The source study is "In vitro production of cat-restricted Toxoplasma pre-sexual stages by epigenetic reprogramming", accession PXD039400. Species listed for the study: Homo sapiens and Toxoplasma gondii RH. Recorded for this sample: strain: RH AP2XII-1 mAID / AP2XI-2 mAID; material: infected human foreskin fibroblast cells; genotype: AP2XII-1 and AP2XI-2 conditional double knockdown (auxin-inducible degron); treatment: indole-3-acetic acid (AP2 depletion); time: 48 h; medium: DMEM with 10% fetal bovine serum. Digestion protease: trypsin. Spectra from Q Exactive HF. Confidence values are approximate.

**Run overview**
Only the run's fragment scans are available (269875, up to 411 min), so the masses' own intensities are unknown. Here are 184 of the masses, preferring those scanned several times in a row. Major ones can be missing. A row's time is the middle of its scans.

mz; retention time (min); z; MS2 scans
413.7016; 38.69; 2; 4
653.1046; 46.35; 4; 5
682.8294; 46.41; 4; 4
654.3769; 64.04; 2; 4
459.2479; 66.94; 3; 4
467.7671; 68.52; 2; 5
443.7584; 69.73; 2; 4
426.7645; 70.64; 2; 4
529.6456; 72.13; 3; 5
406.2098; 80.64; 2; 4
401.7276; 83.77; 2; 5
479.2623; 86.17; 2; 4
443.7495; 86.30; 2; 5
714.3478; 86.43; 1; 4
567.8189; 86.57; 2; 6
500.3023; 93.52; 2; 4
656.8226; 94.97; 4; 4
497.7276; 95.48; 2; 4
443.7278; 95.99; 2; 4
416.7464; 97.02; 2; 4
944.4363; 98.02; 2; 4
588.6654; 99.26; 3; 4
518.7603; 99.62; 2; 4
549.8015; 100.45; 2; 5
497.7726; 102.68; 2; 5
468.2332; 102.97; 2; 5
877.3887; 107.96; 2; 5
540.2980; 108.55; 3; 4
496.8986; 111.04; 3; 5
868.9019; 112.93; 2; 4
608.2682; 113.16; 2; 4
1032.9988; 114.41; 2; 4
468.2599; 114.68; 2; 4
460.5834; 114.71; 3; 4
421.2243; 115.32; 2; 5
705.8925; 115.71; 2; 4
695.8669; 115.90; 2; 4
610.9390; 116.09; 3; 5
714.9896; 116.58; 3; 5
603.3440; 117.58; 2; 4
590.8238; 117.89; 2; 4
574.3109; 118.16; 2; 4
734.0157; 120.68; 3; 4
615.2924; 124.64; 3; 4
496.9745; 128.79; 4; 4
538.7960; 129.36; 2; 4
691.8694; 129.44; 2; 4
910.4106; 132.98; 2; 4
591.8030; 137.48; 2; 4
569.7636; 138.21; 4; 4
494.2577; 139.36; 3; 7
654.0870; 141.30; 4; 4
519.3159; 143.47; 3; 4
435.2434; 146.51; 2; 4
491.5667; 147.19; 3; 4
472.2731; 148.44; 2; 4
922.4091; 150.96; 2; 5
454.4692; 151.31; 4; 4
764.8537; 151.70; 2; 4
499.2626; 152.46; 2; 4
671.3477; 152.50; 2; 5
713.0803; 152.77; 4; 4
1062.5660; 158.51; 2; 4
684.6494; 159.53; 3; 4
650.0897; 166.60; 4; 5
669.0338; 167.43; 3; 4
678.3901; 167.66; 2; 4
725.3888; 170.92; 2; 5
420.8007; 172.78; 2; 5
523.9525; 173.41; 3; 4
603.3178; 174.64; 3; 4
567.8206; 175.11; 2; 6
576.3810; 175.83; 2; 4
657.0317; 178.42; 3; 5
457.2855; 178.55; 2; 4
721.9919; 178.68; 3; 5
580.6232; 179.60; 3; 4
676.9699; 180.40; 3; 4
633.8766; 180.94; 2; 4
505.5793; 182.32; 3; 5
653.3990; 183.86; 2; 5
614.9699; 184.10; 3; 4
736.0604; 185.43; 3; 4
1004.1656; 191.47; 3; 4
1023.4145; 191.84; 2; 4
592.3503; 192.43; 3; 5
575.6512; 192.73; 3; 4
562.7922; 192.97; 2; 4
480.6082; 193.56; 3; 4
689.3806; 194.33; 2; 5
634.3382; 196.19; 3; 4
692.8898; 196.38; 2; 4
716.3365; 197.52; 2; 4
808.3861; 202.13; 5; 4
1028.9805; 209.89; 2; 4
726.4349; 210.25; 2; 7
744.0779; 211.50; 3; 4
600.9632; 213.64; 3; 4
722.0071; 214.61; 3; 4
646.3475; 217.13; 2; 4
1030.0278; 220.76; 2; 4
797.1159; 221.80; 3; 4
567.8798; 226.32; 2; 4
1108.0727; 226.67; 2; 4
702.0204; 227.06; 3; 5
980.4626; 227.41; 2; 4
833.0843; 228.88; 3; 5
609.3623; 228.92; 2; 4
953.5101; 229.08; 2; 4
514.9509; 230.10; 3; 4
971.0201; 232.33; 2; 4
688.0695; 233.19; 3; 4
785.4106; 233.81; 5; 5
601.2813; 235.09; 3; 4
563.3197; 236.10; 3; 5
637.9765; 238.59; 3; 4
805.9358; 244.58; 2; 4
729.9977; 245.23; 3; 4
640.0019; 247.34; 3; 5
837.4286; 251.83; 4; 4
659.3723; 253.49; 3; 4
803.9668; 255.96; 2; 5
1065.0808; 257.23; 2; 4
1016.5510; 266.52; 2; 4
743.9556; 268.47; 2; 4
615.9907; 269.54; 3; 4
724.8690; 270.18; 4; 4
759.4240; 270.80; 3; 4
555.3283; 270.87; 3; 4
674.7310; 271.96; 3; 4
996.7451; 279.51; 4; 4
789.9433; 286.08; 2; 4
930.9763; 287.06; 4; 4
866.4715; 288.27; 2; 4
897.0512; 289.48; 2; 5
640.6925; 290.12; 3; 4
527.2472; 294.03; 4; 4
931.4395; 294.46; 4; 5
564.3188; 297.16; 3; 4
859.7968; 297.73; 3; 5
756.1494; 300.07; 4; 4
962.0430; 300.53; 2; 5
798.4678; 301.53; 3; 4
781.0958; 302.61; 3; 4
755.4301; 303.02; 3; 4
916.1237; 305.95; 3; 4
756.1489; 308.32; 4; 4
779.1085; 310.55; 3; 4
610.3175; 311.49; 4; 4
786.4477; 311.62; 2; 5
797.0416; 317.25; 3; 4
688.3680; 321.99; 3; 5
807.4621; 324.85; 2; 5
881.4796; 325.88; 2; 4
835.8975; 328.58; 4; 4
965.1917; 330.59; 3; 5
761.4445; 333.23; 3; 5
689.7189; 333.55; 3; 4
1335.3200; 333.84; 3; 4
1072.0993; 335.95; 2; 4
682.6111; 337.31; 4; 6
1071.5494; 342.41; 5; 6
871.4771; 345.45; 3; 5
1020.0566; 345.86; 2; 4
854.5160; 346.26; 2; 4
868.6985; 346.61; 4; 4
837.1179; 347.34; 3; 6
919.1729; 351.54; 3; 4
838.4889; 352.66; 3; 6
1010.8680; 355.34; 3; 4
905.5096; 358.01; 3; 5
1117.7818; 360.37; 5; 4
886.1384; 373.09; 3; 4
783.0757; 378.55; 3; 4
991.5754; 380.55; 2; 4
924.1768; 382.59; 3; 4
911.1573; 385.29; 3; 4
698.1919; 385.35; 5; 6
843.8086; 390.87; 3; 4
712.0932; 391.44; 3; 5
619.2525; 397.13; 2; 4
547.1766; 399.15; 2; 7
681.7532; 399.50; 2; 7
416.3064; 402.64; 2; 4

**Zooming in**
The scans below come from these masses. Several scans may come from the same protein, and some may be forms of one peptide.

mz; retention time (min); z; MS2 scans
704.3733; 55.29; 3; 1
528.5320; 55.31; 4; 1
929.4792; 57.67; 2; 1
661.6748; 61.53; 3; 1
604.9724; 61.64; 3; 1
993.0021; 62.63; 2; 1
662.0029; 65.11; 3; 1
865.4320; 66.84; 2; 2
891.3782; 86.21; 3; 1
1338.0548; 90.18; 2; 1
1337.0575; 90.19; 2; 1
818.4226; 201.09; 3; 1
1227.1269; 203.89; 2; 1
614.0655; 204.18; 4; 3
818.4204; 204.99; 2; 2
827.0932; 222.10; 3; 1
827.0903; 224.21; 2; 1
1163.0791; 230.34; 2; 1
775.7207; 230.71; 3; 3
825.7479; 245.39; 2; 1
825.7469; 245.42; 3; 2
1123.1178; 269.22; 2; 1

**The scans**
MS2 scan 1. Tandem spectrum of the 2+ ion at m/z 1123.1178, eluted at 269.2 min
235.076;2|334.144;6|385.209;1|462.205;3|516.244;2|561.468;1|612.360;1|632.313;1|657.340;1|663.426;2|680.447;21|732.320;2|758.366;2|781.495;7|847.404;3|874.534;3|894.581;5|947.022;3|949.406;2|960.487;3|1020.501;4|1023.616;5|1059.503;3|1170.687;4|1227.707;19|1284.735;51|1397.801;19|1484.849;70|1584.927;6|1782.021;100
Suggested sequence: no peptide assigned
Part of the spectrum fits: M[+15.9949]SVQPTVSLGGFEITPPVVLR (2+), giving 235.076: b2, 334.144: b3, 462.205: b4, 680.447: y6, 781.495: y7, 894.581: y8, 1023.616: y9, 1170.687: y10, 1227.707: y11, 1284.735: y12, 1484.849: y14, 1782.021: y17

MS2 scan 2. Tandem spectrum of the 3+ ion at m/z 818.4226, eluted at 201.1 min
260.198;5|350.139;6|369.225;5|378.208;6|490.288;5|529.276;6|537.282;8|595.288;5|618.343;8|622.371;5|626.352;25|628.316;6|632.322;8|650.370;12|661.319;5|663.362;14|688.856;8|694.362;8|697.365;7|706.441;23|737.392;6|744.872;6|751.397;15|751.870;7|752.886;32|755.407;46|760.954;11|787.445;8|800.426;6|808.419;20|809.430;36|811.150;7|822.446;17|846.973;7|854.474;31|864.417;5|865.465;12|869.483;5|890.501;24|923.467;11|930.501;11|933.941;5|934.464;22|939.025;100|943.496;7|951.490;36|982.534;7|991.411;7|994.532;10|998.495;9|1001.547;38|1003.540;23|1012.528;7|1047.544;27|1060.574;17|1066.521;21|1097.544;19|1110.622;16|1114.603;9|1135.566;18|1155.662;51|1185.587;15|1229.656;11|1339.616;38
Suggested sequence: KGFGFITAEDGTDLFVHQTEIK
ID confidence: 99%
Alternative assignments: n/a
Annotation: 260.198: y2, 378.208: y6(2+), 490.288: y4, 537.282: b5, 618.343: y5, 622.371: a6, 650.370: b6, 661.319: b13-H2O(2+), 694.362: y12(2+), 737.392: y6-H2O, 751.870: y13(2+), 755.407: y6, 822.446: b8, 854.474: y7, 934.464: b9-NH3, 951.490: b9, 1001.547: y8, 1066.521: b10, 1097.544: b20(2+), 1229.656: y10, 1339.616: b13

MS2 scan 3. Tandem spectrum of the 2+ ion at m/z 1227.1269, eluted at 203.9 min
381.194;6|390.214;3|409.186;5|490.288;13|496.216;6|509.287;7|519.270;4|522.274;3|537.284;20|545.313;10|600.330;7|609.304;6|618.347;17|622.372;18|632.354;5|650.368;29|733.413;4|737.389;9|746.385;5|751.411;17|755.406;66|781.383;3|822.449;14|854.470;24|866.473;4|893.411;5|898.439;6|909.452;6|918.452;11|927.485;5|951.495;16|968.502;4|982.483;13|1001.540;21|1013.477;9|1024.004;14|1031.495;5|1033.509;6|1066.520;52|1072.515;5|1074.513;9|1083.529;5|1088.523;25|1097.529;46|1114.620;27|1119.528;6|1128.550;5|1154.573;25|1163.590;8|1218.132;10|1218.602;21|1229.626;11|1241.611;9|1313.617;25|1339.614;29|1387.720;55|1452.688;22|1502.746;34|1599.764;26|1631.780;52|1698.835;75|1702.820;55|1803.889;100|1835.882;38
Same neutral mass as scan 2, at another charge, but 3 min later. Recurring here: scan 2's b10, b13, b20(2+), y4, y5, y6, y7 and y8.
Suggested sequence: KGFGFITAEDGTDLFVHQTEIK
ID confidence: 99%
Alternative assignments: n/a
Annotation: 390.214: b4, 409.186: int(GFGF), 490.288: y4, 496.216: int(HQTE), 509.287: a5, 519.270: b5-H2O, 537.284: b5, 600.330: y5-H2O, 618.347: y5, 622.372: a6, 632.354: b6-H2O, 650.368: b6, 733.413: b7-H2O, 737.389: y6-H2O, 751.411: b7, 755.406: y6, 822.449: b8, 854.470: y7, 909.452: b17-H2O(2+), 918.452: b17(2+), 951.495: b9, 982.483: b18(2+), 1001.540: y8, 1024.004: b19-H2O(2+), 1066.520: b10, 1088.523: b20-H2O(2+), 1097.529: b20(2+), 1114.620: y9, 1154.573: y21-NH3(2+), 1218.132: parent-H2O(2+), 1218.602: parent-NH3(2+), 1339.614: b13, 1387.720: y12, 1452.688: b14, 1502.746: y13, 1599.764: b15, 1631.780: y14, 1698.835: b16, 1702.820: y15, 1803.889: y16, 1835.882: b17

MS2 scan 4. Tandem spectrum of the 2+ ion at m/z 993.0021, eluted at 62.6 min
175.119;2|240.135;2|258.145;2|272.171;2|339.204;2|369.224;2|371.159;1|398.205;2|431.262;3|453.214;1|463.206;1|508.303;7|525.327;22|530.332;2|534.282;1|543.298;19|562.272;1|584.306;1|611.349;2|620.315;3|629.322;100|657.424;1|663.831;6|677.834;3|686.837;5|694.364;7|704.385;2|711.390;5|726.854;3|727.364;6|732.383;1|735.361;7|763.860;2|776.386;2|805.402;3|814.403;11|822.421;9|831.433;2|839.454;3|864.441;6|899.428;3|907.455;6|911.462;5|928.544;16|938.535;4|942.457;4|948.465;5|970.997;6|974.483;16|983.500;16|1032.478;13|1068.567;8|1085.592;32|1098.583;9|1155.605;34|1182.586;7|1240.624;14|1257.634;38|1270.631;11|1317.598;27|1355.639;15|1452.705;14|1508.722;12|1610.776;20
Suggested sequence: AVSVTGPN[+0.9840]GDFVQGEPRPR via the M+1 peak
ID confidence: 90%
Alternative assignments: n/a
Annotation: 175.119: y1, 240.135: b3-H2O, 258.145: b3, 272.171: y2, 339.204: b4-H2O, 371.159: int(TGPN[+0.9840]), 508.303: y4-NH3, 525.327: y4, 543.298: y9(2+), 620.315: y11-H2O(2+), 629.322: y11(2+), 677.834: y12-H2O(2+), 686.837: y12(2+), 694.364: y6-NH3, 711.390: y6, 726.854: y13-NH3(2+), 727.364: b8, 735.361: y13(2+), 805.402: y15-H2O(2+), 814.403: y15(2+), 822.421: y7-NH3, 839.454: y7, 907.455: y17(2+), 948.465: y18-NH3(2+), 983.500: parent-H2O(2+), 1068.567: y9-NH3, 1085.592: y9, 1240.624: y11-NH3, 1257.634: y11, 1355.639: y12-NH3, 1452.705: y13-NH3, 1508.722: y14-H2O, 1610.776: y15-NH3

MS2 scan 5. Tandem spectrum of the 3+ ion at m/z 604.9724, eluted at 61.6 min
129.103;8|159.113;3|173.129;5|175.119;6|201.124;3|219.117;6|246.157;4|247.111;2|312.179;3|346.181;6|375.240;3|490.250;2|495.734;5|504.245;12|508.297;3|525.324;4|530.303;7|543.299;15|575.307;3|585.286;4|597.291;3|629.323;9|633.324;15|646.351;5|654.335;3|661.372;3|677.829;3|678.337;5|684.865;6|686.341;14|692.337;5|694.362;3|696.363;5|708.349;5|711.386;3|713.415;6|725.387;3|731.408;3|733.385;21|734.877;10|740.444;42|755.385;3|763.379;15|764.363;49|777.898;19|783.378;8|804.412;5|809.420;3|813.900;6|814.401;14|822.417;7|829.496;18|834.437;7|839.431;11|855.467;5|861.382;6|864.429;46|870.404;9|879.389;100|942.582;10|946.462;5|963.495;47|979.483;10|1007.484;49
Suggested sequence: SVTGPNGDFVQGEPRPR
ID confidence: 90%
Alternative assignments: n/a
Annotation: 159.113: a2, 175.119: y1, 508.297: y4-NH3, 525.324: y4, 543.299: y9(2+), 629.323: y11(2+), 677.829: y12-NH3(2+), 686.341: y12(2+), 694.362: y6-NH3, 711.386: y6, 734.877: y13(2+), 763.379: y14(2+), 813.900: y15(2+), 822.417: y7-NH3

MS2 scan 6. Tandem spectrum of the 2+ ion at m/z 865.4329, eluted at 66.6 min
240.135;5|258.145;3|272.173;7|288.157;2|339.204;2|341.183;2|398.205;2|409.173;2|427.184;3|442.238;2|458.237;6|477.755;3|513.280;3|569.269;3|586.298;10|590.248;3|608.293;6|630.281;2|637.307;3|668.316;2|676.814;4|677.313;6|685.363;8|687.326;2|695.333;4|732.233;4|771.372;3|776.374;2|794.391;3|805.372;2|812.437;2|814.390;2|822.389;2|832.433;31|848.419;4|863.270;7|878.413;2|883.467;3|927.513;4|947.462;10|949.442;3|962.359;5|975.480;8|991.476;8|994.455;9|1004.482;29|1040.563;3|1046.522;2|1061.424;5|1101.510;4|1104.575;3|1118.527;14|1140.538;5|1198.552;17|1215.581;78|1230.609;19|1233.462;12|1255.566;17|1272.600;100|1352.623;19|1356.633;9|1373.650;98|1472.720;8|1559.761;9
Suggested sequence: AVSVTGPNGDFVQGEPR
ID confidence: 99%
Alternative assignments: n/a
Annotation: 240.135: b3-H2O, 258.145: b3, 272.173: y2, 288.157: int(SVT), 339.204: b4-H2O, 458.237: y4, 569.269: y5-NH3, 586.298: y5, 608.293: y11(2+), 685.363: y6, 687.326: y13(2+), 771.372: y15-H2O(2+), 832.433: y7, 947.462: y8, 1004.482: y9, 1101.510: y10-NH3, 1118.527: y10, 1198.552: y11-NH3, 1215.581: y11, 1255.566: y12-NH3, 1356.633: y13-NH3, 1373.650: y13, 1472.720: y14, 1559.761: y15

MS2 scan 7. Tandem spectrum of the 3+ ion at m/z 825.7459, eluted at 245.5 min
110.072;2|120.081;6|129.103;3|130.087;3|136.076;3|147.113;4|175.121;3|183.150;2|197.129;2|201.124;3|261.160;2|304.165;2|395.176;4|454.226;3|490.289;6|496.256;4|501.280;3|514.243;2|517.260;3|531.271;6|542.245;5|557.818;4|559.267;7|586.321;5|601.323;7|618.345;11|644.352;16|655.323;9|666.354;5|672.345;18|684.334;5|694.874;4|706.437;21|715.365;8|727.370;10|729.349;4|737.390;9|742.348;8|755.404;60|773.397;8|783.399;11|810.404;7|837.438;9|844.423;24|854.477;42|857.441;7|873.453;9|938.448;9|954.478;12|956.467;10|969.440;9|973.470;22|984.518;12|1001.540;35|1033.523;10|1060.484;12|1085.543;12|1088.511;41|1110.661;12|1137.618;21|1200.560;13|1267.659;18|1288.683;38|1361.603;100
Suggested sequence: not identified

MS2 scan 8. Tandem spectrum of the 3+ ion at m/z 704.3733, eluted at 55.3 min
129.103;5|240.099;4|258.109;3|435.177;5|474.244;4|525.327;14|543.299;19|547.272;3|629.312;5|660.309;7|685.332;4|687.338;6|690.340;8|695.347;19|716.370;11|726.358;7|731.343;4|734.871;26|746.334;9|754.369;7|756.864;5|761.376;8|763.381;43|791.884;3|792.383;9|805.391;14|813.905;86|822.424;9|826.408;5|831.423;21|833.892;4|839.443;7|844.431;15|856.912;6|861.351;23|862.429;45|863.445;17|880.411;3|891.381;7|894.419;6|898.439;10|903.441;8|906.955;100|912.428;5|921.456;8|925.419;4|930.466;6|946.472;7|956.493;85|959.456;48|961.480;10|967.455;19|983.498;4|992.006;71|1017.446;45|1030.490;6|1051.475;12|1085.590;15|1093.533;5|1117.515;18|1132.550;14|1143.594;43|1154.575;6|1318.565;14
Compared with scan 5, the neutral mass is about 298.20 Da heavier. Recurring here: that scan's y4, y9(2+), y11(2+), y13(2+), y14(2+) and y15(2+).
Suggested sequence: KAVSVTGPNGDFVQGEPRPR
ID confidence: 99%
Alternative assignments: n/a
Annotation: 525.327: y4, 543.299: y9(2+), 629.312: y11(2+), 726.358: y13-NH3(2+), 734.871: y13(2+), 754.369: y14-H2O(2+), 763.381: y14(2+), 805.391: y15-NH3(2+), 813.905: y15(2+), 822.424: y7-NH3, 839.443: y7, 863.445: y16(2+), 898.439: y17-NH3(2+), 906.955: y17(2+), 956.493: y18(2+), 983.498: y19-NH3(2+), 992.006: y19(2+), 1085.590: y9

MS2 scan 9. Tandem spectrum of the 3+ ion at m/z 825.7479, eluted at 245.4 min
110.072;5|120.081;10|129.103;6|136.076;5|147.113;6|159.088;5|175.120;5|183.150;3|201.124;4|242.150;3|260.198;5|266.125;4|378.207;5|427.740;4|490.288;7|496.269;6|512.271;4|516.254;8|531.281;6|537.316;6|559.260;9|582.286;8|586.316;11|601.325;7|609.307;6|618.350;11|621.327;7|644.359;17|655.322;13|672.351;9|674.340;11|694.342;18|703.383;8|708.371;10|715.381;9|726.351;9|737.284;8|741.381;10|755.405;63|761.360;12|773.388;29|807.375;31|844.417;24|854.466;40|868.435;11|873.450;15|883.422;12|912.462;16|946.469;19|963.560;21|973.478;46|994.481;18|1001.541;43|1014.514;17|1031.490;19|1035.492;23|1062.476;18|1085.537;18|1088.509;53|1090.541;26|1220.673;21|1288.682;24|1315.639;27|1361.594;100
Suggested sequence: not identified

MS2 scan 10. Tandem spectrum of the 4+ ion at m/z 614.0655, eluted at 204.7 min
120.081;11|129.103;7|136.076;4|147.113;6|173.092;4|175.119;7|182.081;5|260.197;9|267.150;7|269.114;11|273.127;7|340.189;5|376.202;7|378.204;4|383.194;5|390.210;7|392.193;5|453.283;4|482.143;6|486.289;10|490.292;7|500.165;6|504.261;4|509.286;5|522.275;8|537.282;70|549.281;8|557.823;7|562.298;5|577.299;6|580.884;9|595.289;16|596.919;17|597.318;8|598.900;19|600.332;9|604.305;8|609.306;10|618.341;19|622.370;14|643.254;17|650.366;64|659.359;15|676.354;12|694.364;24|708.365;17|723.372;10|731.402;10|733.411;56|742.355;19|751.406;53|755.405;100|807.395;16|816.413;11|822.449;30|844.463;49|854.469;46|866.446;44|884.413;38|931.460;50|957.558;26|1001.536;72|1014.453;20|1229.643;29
The same neutral mass as scan 3, at another charge. Shared peaks include that scan's b6, b7, b8, y4, y5, y6, y7 and y8.
Suggested sequence: KGFGFITAEDGTDLFVHQTEIK
ID confidence: 99%
Alternative assignments: n/a
Annotation: 120.081: immonium F, 129.103: y1-H2O, 147.113: y1, 173.092: int(TA), 260.197: y2, 378.204: y6(2+), 390.210: b4, 490.292: y4, 509.286: a5, 537.282: b5, 557.823: y9(2+), 600.332: y5-H2O, 618.341: y5, 622.370: a6, 650.366: b6, 694.364: y12(2+), 733.411: b7-H2O, 751.406: b7, 755.405: y6, 807.395: y14-H2O(2+), 816.413: y14(2+), 822.449: b8, 854.469: y7, 1001.536: y8, 1229.643: y10

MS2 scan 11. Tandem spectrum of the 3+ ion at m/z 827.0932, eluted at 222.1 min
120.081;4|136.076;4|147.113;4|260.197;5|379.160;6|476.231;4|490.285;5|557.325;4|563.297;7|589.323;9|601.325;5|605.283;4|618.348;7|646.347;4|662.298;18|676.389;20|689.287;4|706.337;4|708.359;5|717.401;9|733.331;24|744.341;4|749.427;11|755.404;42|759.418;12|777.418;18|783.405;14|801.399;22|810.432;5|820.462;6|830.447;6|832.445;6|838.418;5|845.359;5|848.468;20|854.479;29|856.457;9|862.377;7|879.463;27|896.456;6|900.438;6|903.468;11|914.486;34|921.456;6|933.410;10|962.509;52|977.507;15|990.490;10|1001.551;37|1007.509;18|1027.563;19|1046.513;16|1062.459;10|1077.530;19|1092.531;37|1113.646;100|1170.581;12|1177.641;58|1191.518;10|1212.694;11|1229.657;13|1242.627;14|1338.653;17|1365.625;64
Against scan 2, this peptide measures about 26.01 Da heavier. Recurring here: scan 2's y2, y4, y5, y6, y7, y8 and y10. Moved by the same mass: scan 2's b5 to 563.297, b6 to 676.389, b8 to 848.468, b9 to 977.507, b10 to 1092.531.
Suggested sequence: [+26.0157]-KGFGFITAEDGTDLFVHQTEIK
ID confidence: 55%
Alternative assignments: n/a
Annotation: 120.081: immonium F, 147.113: y1, 260.197: y2, 490.285: y4, 563.297: b5, 601.325: y5-NH3, 618.348: y5, 676.389: b6, 755.404: y6, 759.418: b7-H2O, 777.418: b7, 830.447: b8-H2O, 848.468: b8, 854.479: y7, 977.507: b9, 1001.551: y8, 1092.531: b10, 1229.657: y10, 1365.625: b13

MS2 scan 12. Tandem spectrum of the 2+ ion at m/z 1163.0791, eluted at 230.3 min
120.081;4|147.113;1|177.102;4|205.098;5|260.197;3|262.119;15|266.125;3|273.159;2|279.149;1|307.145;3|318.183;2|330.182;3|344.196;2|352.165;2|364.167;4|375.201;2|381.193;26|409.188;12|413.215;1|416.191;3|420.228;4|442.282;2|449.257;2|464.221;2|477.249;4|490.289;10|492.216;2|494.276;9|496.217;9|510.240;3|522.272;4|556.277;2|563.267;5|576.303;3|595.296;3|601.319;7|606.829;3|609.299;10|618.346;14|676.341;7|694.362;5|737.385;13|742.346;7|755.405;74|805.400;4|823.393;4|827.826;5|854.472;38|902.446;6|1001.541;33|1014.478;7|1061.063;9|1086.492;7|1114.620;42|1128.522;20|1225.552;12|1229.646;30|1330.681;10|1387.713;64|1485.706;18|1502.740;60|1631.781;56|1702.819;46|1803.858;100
Against scan 10, the neutral mass is about 128.09 Da lighter. Recurring here: that scan's y1, y2, y4, y5, y6, y7, y8 and y10. Moved by the same mass: scan 10's b4 to 262.119 (b3 here), b5 to 409.188 (b4 here), b6 to 522.272 (b5 here), b8 to 694.362 (b7 here).
Suggested sequence: GFGFITAEDGTDLFVHQTEIK
ID confidence: 99%
Alternative assignments: n/a
Annotation: 120.081: immonium F, 147.113: y1, 177.102: a2, 205.098: b2, 260.197: y2, 262.119: b3, 266.125: int(HQ), 318.183: int(GFI), 352.165: int(FGF), 381.193: a4, 409.188: b4, 490.289: y4, 494.276: a5, 496.217: int(HQTE), 522.272: b5, 601.319: y5-NH3, 618.346: y5, 676.341: b7-H2O, 694.362: b7, 737.385: y6-H2O, 755.405: y6, 805.400: b8-H2O, 823.393: b8, 854.472: y7, 902.446: y16(2+), 1001.541: y8, 1114.620: y9, 1229.646: y10, 1330.681: y11, 1387.713: y12, 1485.706: y13-NH3, 1502.740: y13, 1631.781: y14, 1702.819: y15, 1803.858: y16

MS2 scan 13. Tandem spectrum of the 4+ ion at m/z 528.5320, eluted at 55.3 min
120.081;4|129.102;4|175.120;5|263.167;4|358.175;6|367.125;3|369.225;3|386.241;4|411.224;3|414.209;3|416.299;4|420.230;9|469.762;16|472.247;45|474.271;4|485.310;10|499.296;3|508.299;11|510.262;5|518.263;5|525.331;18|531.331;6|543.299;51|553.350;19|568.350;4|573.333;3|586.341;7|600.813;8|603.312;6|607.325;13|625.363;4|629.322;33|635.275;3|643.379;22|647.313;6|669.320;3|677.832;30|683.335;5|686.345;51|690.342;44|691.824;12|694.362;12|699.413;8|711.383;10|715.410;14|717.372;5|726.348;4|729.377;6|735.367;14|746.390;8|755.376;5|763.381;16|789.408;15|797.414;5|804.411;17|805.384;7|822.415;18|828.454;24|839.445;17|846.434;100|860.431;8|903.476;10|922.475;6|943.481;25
Same neutral mass as scan 8, in a different charge state and at about the same time. Recurring here: that scan's y4, y7, y9(2+), y11(2+) and y14(2+).
Suggested sequence: KAVSVTGPNGDFVQGEPRPR
ID confidence: 99%
Alternative assignments: n/a
Annotation: 120.081: immonium F, 175.120: y1, 263.167: y4(2+), 386.241: b4, 411.224: y7-H2O(2+), 420.230: y7(2+), 469.762: y8(2+), 485.310: b5, 508.299: y4-NH3, 525.331: y4, 543.299: y9(2+), 568.350: b6-H2O, 600.813: y10(2+), 625.363: b7-H2O, 629.322: y11(2+), 643.379: b7, 677.832: y12-NH3(2+), 686.345: y12(2+), 694.362: y6-NH3, 711.383: y6, 726.348: y13-NH3(2+), 729.377: b15(2+), 763.381: y14(2+), 805.384: y15-NH3(2+), 822.415: y7-NH3, 839.445: y7

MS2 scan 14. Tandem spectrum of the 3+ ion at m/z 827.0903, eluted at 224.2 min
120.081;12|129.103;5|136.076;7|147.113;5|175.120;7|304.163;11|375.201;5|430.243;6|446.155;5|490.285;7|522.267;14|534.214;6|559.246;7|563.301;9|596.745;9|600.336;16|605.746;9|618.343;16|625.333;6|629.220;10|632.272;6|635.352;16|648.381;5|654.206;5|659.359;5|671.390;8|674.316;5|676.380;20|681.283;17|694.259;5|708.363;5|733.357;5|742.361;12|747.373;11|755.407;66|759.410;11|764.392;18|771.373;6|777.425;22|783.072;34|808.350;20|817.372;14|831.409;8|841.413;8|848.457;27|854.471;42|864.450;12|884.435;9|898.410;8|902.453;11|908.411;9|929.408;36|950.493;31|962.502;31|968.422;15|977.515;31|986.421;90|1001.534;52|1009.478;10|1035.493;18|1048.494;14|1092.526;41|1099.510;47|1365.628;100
Suggested sequence: no peptide assigned

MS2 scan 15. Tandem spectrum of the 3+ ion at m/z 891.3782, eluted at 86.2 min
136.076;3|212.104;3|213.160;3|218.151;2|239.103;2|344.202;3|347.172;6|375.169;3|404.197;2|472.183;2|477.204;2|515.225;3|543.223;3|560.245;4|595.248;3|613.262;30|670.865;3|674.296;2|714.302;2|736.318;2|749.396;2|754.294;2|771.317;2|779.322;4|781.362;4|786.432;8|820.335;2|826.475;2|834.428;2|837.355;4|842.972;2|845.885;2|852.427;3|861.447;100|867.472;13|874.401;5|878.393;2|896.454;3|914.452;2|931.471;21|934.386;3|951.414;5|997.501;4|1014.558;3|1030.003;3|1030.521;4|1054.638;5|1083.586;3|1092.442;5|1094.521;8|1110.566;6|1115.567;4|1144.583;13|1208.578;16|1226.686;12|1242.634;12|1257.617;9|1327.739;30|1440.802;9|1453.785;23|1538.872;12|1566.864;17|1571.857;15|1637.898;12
Suggested sequence: YGGPNAGGYNTGYNNGYGNPAPGGYGY
ID confidence: 90%
Alternative assignments: n/a
Annotation: 136.076: immonium Y, 239.103: y2, 347.172: a4, 375.169: b4, 472.183: b5-NH3, 543.223: b6-NH3, 560.245: b6, 613.262: y6, 674.296: b8, 781.362: y8, 820.335: b9-NH3, 837.355: b9, 934.386: b10-NH3, 951.414: b10, 1092.442: b12-NH3

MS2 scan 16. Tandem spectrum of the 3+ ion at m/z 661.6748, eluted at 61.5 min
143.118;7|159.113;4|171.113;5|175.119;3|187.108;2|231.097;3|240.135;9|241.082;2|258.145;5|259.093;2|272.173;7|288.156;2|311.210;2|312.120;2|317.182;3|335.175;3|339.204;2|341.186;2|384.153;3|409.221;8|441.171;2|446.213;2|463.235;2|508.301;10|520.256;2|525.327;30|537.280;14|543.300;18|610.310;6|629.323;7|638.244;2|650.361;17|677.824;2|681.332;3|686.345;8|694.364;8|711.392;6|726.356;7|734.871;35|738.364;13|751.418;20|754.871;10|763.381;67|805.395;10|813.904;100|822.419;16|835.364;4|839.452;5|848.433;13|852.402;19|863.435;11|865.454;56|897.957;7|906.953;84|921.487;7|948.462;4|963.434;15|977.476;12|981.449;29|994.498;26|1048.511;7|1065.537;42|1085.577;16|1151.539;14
Compared with scan 8, the neutral mass is about 128.10 Da lighter. The peaks in common include scan 8's y9, y9(2+), y11(2+), y13(2+), y14(2+), y15(2+), y16(2+) and y17(2+).
Suggested sequence: AVSVTGPNGDFVQGEPRPR
ID confidence: 99%
Alternative assignments: n/a
Annotation: 143.118: a2, 159.113: int(VS-CO), 171.113: b2, 175.119: y1, 187.108: int(VS), 240.135: b3-H2O, 258.145: b3, 272.173: y2, 288.156: int(SVT), 339.204: b4-H2O, 384.153: int(PNGD), 508.301: y4-NH3, 525.327: y4, 543.300: y9(2+), 629.323: y11(2+), 677.824: y12-NH3(2+), 686.345: y12(2+), 694.364: y6-NH3, 711.392: y6, 726.356: y13-NH3(2+), 734.871: y13(2+), 754.871: y14-NH3(2+), 763.381: y14(2+), 805.395: y15-NH3(2+), 813.904: y15(2+), 822.419: y7-NH3, 839.452: y7, 863.435: y16(2+), 897.957: y17-H2O(2+), 906.953: y17(2+), 921.487: y8-NH3, 1085.577: y9
Probable co-eluting peptide: EEAENTLQSFR (2+), giving 259.093: b2, 409.221: y3, 537.280: y4, 650.361: y5, 865.454: y7, 994.498: y8, 1065.537: y9

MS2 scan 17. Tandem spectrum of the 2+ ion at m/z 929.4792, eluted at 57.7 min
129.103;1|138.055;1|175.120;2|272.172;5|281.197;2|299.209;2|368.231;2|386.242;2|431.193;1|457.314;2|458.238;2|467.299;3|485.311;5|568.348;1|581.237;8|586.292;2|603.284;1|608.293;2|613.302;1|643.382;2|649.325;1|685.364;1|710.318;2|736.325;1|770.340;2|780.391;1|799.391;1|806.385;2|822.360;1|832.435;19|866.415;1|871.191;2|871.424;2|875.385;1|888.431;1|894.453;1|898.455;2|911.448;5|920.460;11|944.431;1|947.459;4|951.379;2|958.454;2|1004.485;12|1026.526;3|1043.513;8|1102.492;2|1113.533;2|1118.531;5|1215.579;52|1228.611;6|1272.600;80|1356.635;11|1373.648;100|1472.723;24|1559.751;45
Against scan 6, this peptide measures about 128.09 Da heavier. Recurring here: scan 6's y8, y9, y10, y11, y11(2+), y13, y14 and y15. Moved by the same mass: that scan's b3 to 386.242 (b4 here).
Suggested sequence: KAVSVTGPNGDFVQGEPR
ID confidence: 99%
Alternative assignments: n/a
Annotation: 175.120: y1, 272.172: y2, 281.197: b3-H2O, 299.209: b3, 368.231: b4-H2O, 386.242: b4, 457.314: a5, 458.238: y4, 467.299: b5-H2O, 485.311: b5, 568.348: b6-H2O, 586.292: y5, 608.293: y11(2+), 643.382: b7, 685.364: y6, 832.435: y7, 947.459: y8, 1004.485: y9, 1026.526: b11, 1118.531: y10, 1215.579: y11, 1272.600: y12, 1356.635: y13-NH3, 1373.648: y13, 1472.723: y14, 1559.751: y15

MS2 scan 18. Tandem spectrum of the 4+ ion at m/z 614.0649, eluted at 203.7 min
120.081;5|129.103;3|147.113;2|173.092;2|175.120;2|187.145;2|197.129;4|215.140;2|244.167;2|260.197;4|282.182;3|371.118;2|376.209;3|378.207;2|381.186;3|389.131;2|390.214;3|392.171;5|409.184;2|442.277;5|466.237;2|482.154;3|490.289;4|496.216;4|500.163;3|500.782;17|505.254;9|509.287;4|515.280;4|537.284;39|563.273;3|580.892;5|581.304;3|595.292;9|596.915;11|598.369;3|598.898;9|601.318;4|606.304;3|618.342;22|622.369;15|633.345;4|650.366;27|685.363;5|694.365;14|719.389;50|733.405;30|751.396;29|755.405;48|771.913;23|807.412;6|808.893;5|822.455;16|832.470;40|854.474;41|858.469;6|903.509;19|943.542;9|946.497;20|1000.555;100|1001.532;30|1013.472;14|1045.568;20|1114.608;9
Same precursor as scan 10. The peaks in common include scan 10's y2, y4, y5, y6, y6(2+), y7, y8 and y12(2+).
Suggested sequence: KGFGFITAEDGTDLFVHQTEIK
ID confidence: 99%
Alternative assignments: n/a
Annotation: 120.081: immonium F, 129.103: y1-H2O, 147.113: y1, 260.197: y2, 376.209: b7(2+), 378.207: y6(2+), 389.131: int(DGTD), 390.214: b4, 490.289: y4, 496.216: int(HQTE), 509.287: a5, 537.284: b5, 601.318: y5-NH3, 618.342: y5, 622.369: a6, 633.345: b6-NH3, 650.366: b6, 685.363: y12-H2O(2+), 694.365: y12(2+), 733.405: b7-H2O, 755.405: y6, 822.455: b8, 854.474: y7, 1001.532: y8
Probable co-eluting peptide: LLPAITILGC[+57.0215]R (2+), giving 175.120: y1, 392.171: y3, 505.254: y4, 719.389: y6, 832.470: y7, 903.509: y8, 1000.555: y9

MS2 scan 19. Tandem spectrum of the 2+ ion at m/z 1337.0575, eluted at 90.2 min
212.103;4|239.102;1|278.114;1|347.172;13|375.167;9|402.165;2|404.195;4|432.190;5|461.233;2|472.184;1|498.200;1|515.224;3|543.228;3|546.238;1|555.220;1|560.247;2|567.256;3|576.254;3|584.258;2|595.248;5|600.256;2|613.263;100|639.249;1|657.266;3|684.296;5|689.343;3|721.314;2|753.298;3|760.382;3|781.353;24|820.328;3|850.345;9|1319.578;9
Suggested sequence: YGGPNAGGYNTGYNN[+0.9840]GYGNPAPGGYGY
ID confidence: 45%
Alternative assignments: YGGPNAGGYNTGYNNGYGNPAPGGYGY via the M+1 peak, probability 15%; YGGPNAGGYNTGYN[+0.9840]NGYGNPAPGGYGY, probability 10%; YGGPNAGGYN[+0.9840]TGYNNGYGNPAPGGYGY, probability 5%
Annotation, assuming the first: 212.103: int(PN), 239.102: y2, 278.114: b3, 347.172: a4, 375.167: b4, 402.165: y3, 432.190: int(YGNP), 472.184: b5-NH3, 560.247: b6, 613.263: y6, 657.266: b8-NH3, 684.296: y7, 781.353: y8, 820.328: b9-NH3

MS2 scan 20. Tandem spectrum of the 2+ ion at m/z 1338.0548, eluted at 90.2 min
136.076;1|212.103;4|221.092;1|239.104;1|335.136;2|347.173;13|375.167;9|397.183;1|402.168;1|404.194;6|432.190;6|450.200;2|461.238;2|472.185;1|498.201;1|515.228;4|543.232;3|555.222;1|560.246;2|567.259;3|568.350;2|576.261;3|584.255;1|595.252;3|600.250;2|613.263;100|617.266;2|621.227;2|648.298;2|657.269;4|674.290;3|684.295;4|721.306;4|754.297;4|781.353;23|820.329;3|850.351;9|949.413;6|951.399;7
Suggested sequence: YGGPNAGGYNTGYNN[+0.9840]GYGNPAPGGYGY via the M+2 peak
ID confidence: 65%
Alternative assignments: YGGPNAGGYNTGYN[+0.9840]NGYGNPAPGGYGY via the M+2 peak, probability 10%; YGGPNAGGYNTGYNNGYGN[+0.9840]PAPGGYGY via the M+2 peak, probability 10%
Annotation, assuming the first: 136.076: immonium Y, 212.103: int(PN), 221.092: b2, 239.104: y2, 335.136: int(GYN), 347.173: a4, 375.167: b4, 397.183: int(PNAGG), 402.168: y3, 432.190: int(YGNP), 472.185: b5-NH3, 560.246: b6, 613.263: y6, 617.266: b7, 657.269: b8-NH3, 674.290: b8, 684.295: y7, 781.353: y8, 820.329: b9-NH3, 951.399: b10

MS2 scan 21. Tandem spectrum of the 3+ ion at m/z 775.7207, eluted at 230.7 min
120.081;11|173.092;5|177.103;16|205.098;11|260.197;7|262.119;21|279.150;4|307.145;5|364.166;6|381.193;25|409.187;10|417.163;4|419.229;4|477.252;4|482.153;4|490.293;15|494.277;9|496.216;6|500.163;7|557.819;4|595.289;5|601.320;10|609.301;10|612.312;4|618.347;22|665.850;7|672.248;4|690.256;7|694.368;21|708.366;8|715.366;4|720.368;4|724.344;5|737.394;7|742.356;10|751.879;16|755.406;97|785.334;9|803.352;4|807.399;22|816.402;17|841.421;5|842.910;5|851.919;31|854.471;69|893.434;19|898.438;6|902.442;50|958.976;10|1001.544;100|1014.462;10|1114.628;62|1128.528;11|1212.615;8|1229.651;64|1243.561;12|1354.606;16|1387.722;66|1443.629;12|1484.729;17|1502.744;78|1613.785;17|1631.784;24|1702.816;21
Same neutral mass as scan 12, at another charge and at about the same time. Recurring here: scan 12's y8, y9, y10, y12, y13, y14, y15 and y16(2+).
Suggested sequence: GFGFITAEDGTDLFVHQTEIK
ID confidence: 99%
Alternative assignments: n/a
Annotation: 120.081: immonium F, 173.092: int(TA), 177.103: a2, 205.098: b2, 260.197: y2, 262.119: b3, 381.193: a4, 409.187: b4, 417.163: int(TAED), 419.229: y7-NH3(2+), 496.216: int(HQTE), 557.819: y9(2+), 601.320: y5-NH3, 618.347: y5, 665.850: y11(2+), 737.394: y6-H2O, 751.879: y13(2+), 755.406: y6, 807.399: y14-H2O(2+), 816.402: y14(2+), 842.910: y15-H2O(2+), 851.919: y15(2+), 854.471: y7, 893.434: y16-H2O(2+), 902.442: y16(2+), 958.976: y17(2+), 1001.544: y8, 1114.628: y9, 1229.651: y10, 1387.722: y12, 1484.729: y13-H2O, 1502.744: y13, 1613.785: y14-H2O, 1631.784: y14, 1702.816: y15

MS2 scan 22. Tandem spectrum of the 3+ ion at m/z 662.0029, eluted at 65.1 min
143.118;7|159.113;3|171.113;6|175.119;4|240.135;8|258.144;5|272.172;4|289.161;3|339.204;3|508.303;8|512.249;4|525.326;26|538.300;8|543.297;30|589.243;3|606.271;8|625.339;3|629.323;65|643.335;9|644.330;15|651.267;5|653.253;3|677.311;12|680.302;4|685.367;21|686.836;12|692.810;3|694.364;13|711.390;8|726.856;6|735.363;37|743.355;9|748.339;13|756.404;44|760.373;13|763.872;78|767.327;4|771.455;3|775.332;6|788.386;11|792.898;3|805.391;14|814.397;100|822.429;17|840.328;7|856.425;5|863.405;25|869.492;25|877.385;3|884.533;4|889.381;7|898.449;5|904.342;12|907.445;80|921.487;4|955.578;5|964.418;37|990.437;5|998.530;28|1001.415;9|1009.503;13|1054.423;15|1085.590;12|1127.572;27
Against scan 16, the neutral mass is about 0.98 Da heavier. The peaks in common include that scan's b3, y1, y2, y4, y6, y9, y9(2+) and y11(2+). Moved by the same mass, divided by the ion's charge: scan 16's y12(2+) to 686.836, y13(2+) to 735.363, y14(2+) to 763.872, y15(2+) to 814.397, y17(2+) to 907.445.
Suggested sequence: AVSVTGPN[+0.9840]GDFVQGEPRPR
ID confidence: 99%
Alternative assignments: n/a
Annotation: 143.118: a2, 171.113: b2, 175.119: y1, 240.135: b3-H2O, 258.144: b3, 272.172: y2, 339.204: b4-H2O, 508.303: y4-NH3, 525.326: y4, 543.297: y9(2+), 629.323: y11(2+), 686.836: y12(2+), 694.364: y6-NH3, 711.390: y6, 735.363: y13(2+), 763.872: y14(2+), 805.391: y15-H2O(2+), 814.397: y15(2+), 822.429: y7-NH3, 898.449: y17-H2O(2+), 907.445: y17(2+), 921.487: y8-NH3, 1085.590: y9

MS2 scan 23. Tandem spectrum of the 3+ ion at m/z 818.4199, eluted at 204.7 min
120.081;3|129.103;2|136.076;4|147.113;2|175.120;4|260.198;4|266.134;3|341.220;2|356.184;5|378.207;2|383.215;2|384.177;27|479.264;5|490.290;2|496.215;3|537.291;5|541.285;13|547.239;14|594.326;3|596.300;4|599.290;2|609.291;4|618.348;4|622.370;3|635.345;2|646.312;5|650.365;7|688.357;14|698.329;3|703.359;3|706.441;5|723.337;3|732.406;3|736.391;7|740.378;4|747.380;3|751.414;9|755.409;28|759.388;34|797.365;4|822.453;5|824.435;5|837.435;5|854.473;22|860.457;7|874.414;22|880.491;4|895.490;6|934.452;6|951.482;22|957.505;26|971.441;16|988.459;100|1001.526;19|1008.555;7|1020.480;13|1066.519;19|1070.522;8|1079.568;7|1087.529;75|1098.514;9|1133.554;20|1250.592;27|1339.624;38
The same neutral mass as scan 3, in a different charge state. The peaks in common include scan 3's b9, b10, b13, y4, y5, y6, y7 and y8.
Suggested sequence: KGFGFITAEDGTDLFVHQTEIK
ID confidence: 99%
Alternative assignments: n/a
Annotation: 120.081: immonium F, 129.103: y1-H2O, 147.113: y1, 260.198: y2, 378.207: y6(2+), 490.290: y4, 496.215: int(HQTE), 537.291: b5, 618.348: y5, 622.370: a6, 650.365: b6, 751.414: b7, 755.409: y6, 822.453: b8, 837.435: y7-NH3, 854.473: y7, 934.452: b9-NH3, 951.482: b9, 1001.526: y8, 1066.519: b10, 1339.624: b13

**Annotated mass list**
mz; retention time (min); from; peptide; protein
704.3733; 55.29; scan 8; KAVSVTGPNGDFVQGEPRPR; Cold-shock DNA-binding domain-containing protein (B9QIG3)
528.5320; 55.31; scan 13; KAVSVTGPNGDFVQGEPRPR; Cold-shock DNA-binding domain-containing protein (B9QIG3)
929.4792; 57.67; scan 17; KAVSVTGPNGDFVQGEPR; Cold-shock DNA-binding domain-containing protein (B9QIG3)
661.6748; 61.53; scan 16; AVSVTGPNGDFVQGEPRPR; Cold-shock DNA-binding domain-containing protein (B9QIG3)
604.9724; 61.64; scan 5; SVTGPNGDFVQGEPRPR; Cold-shock DNA-binding domain-containing protein (B9QIG3)
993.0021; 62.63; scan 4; AVSVTGPN[+0.9840]GDFVQGEPRPR via the M+1 peak; Cold-shock DNA-binding domain-containing protein (B9QIG3)
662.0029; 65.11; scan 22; AVSVTGPN[+0.9840]GDFVQGEPRPR; Cold-shock DNA-binding domain-containing protein (B9QIG3)
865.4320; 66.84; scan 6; AVSVTGPNGDFVQGEPR; Cold-shock DNA-binding domain-containing protein (B9QIG3)
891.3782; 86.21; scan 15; YGGPNAGGYNTGYNNGYGNPAPGGYGY; Cold-shock DNA-binding domain-containing protein (B9QIG3)
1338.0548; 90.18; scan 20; YGGPNAGGYNTGYNN[+0.9840]GYGNPAPGGYGY via the M+2 peak (uncertain); Cold-shock DNA-binding domain-containing protein (B9QIG3)
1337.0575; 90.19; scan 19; YGGPNAGGYNTGYNN[+0.9840]GYGNPAPGGYGY (only a guess); Cold-shock DNA-binding domain-containing protein (B9QIG3), if the peptide is right
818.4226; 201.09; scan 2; KGFGFITAEDGTDLFVHQTEIK; Cold-shock DNA-binding domain-containing protein (B9QIG3)
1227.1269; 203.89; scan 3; KGFGFITAEDGTDLFVHQTEIK; Cold-shock DNA-binding domain-containing protein (B9QIG3)
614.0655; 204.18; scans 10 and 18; KGFGFITAEDGTDLFVHQTEIK; Cold-shock DNA-binding domain-containing protein (B9QIG3)
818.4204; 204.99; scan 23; KGFGFITAEDGTDLFVHQTEIK; Cold-shock DNA-binding domain-containing protein (B9QIG3)
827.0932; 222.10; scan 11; [+26.0157]-KGFGFITAEDGTDLFVHQTEIK (uncertain); Cold-shock DNA-binding domain-containing protein (B9QIG3), if the peptide is right
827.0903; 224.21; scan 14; unassigned; -
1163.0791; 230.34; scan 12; GFGFITAEDGTDLFVHQTEIK; Cold-shock DNA-binding domain-containing protein (B9QIG3)
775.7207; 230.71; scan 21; GFGFITAEDGTDLFVHQTEIK; Cold-shock DNA-binding domain-containing protein (B9QIG3)
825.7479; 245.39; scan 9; unassigned; -
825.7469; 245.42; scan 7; unassigned; -
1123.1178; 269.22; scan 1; unassigned; -

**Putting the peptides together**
- Scans 2, 3, 4, 5, 6, 8, 10, 12, 13, 15, 16, 17, 18, 20, 21, 22 and 23: 8 peptides of Cold-shock DNA-binding domain-containing protein (TGVEG_320600, B9QIG3, Toxoplasma gondii). These scans cover residues 99-120, 146-165 and 183-209 of its 209 residues. Scans 11 and 19 may belong here too.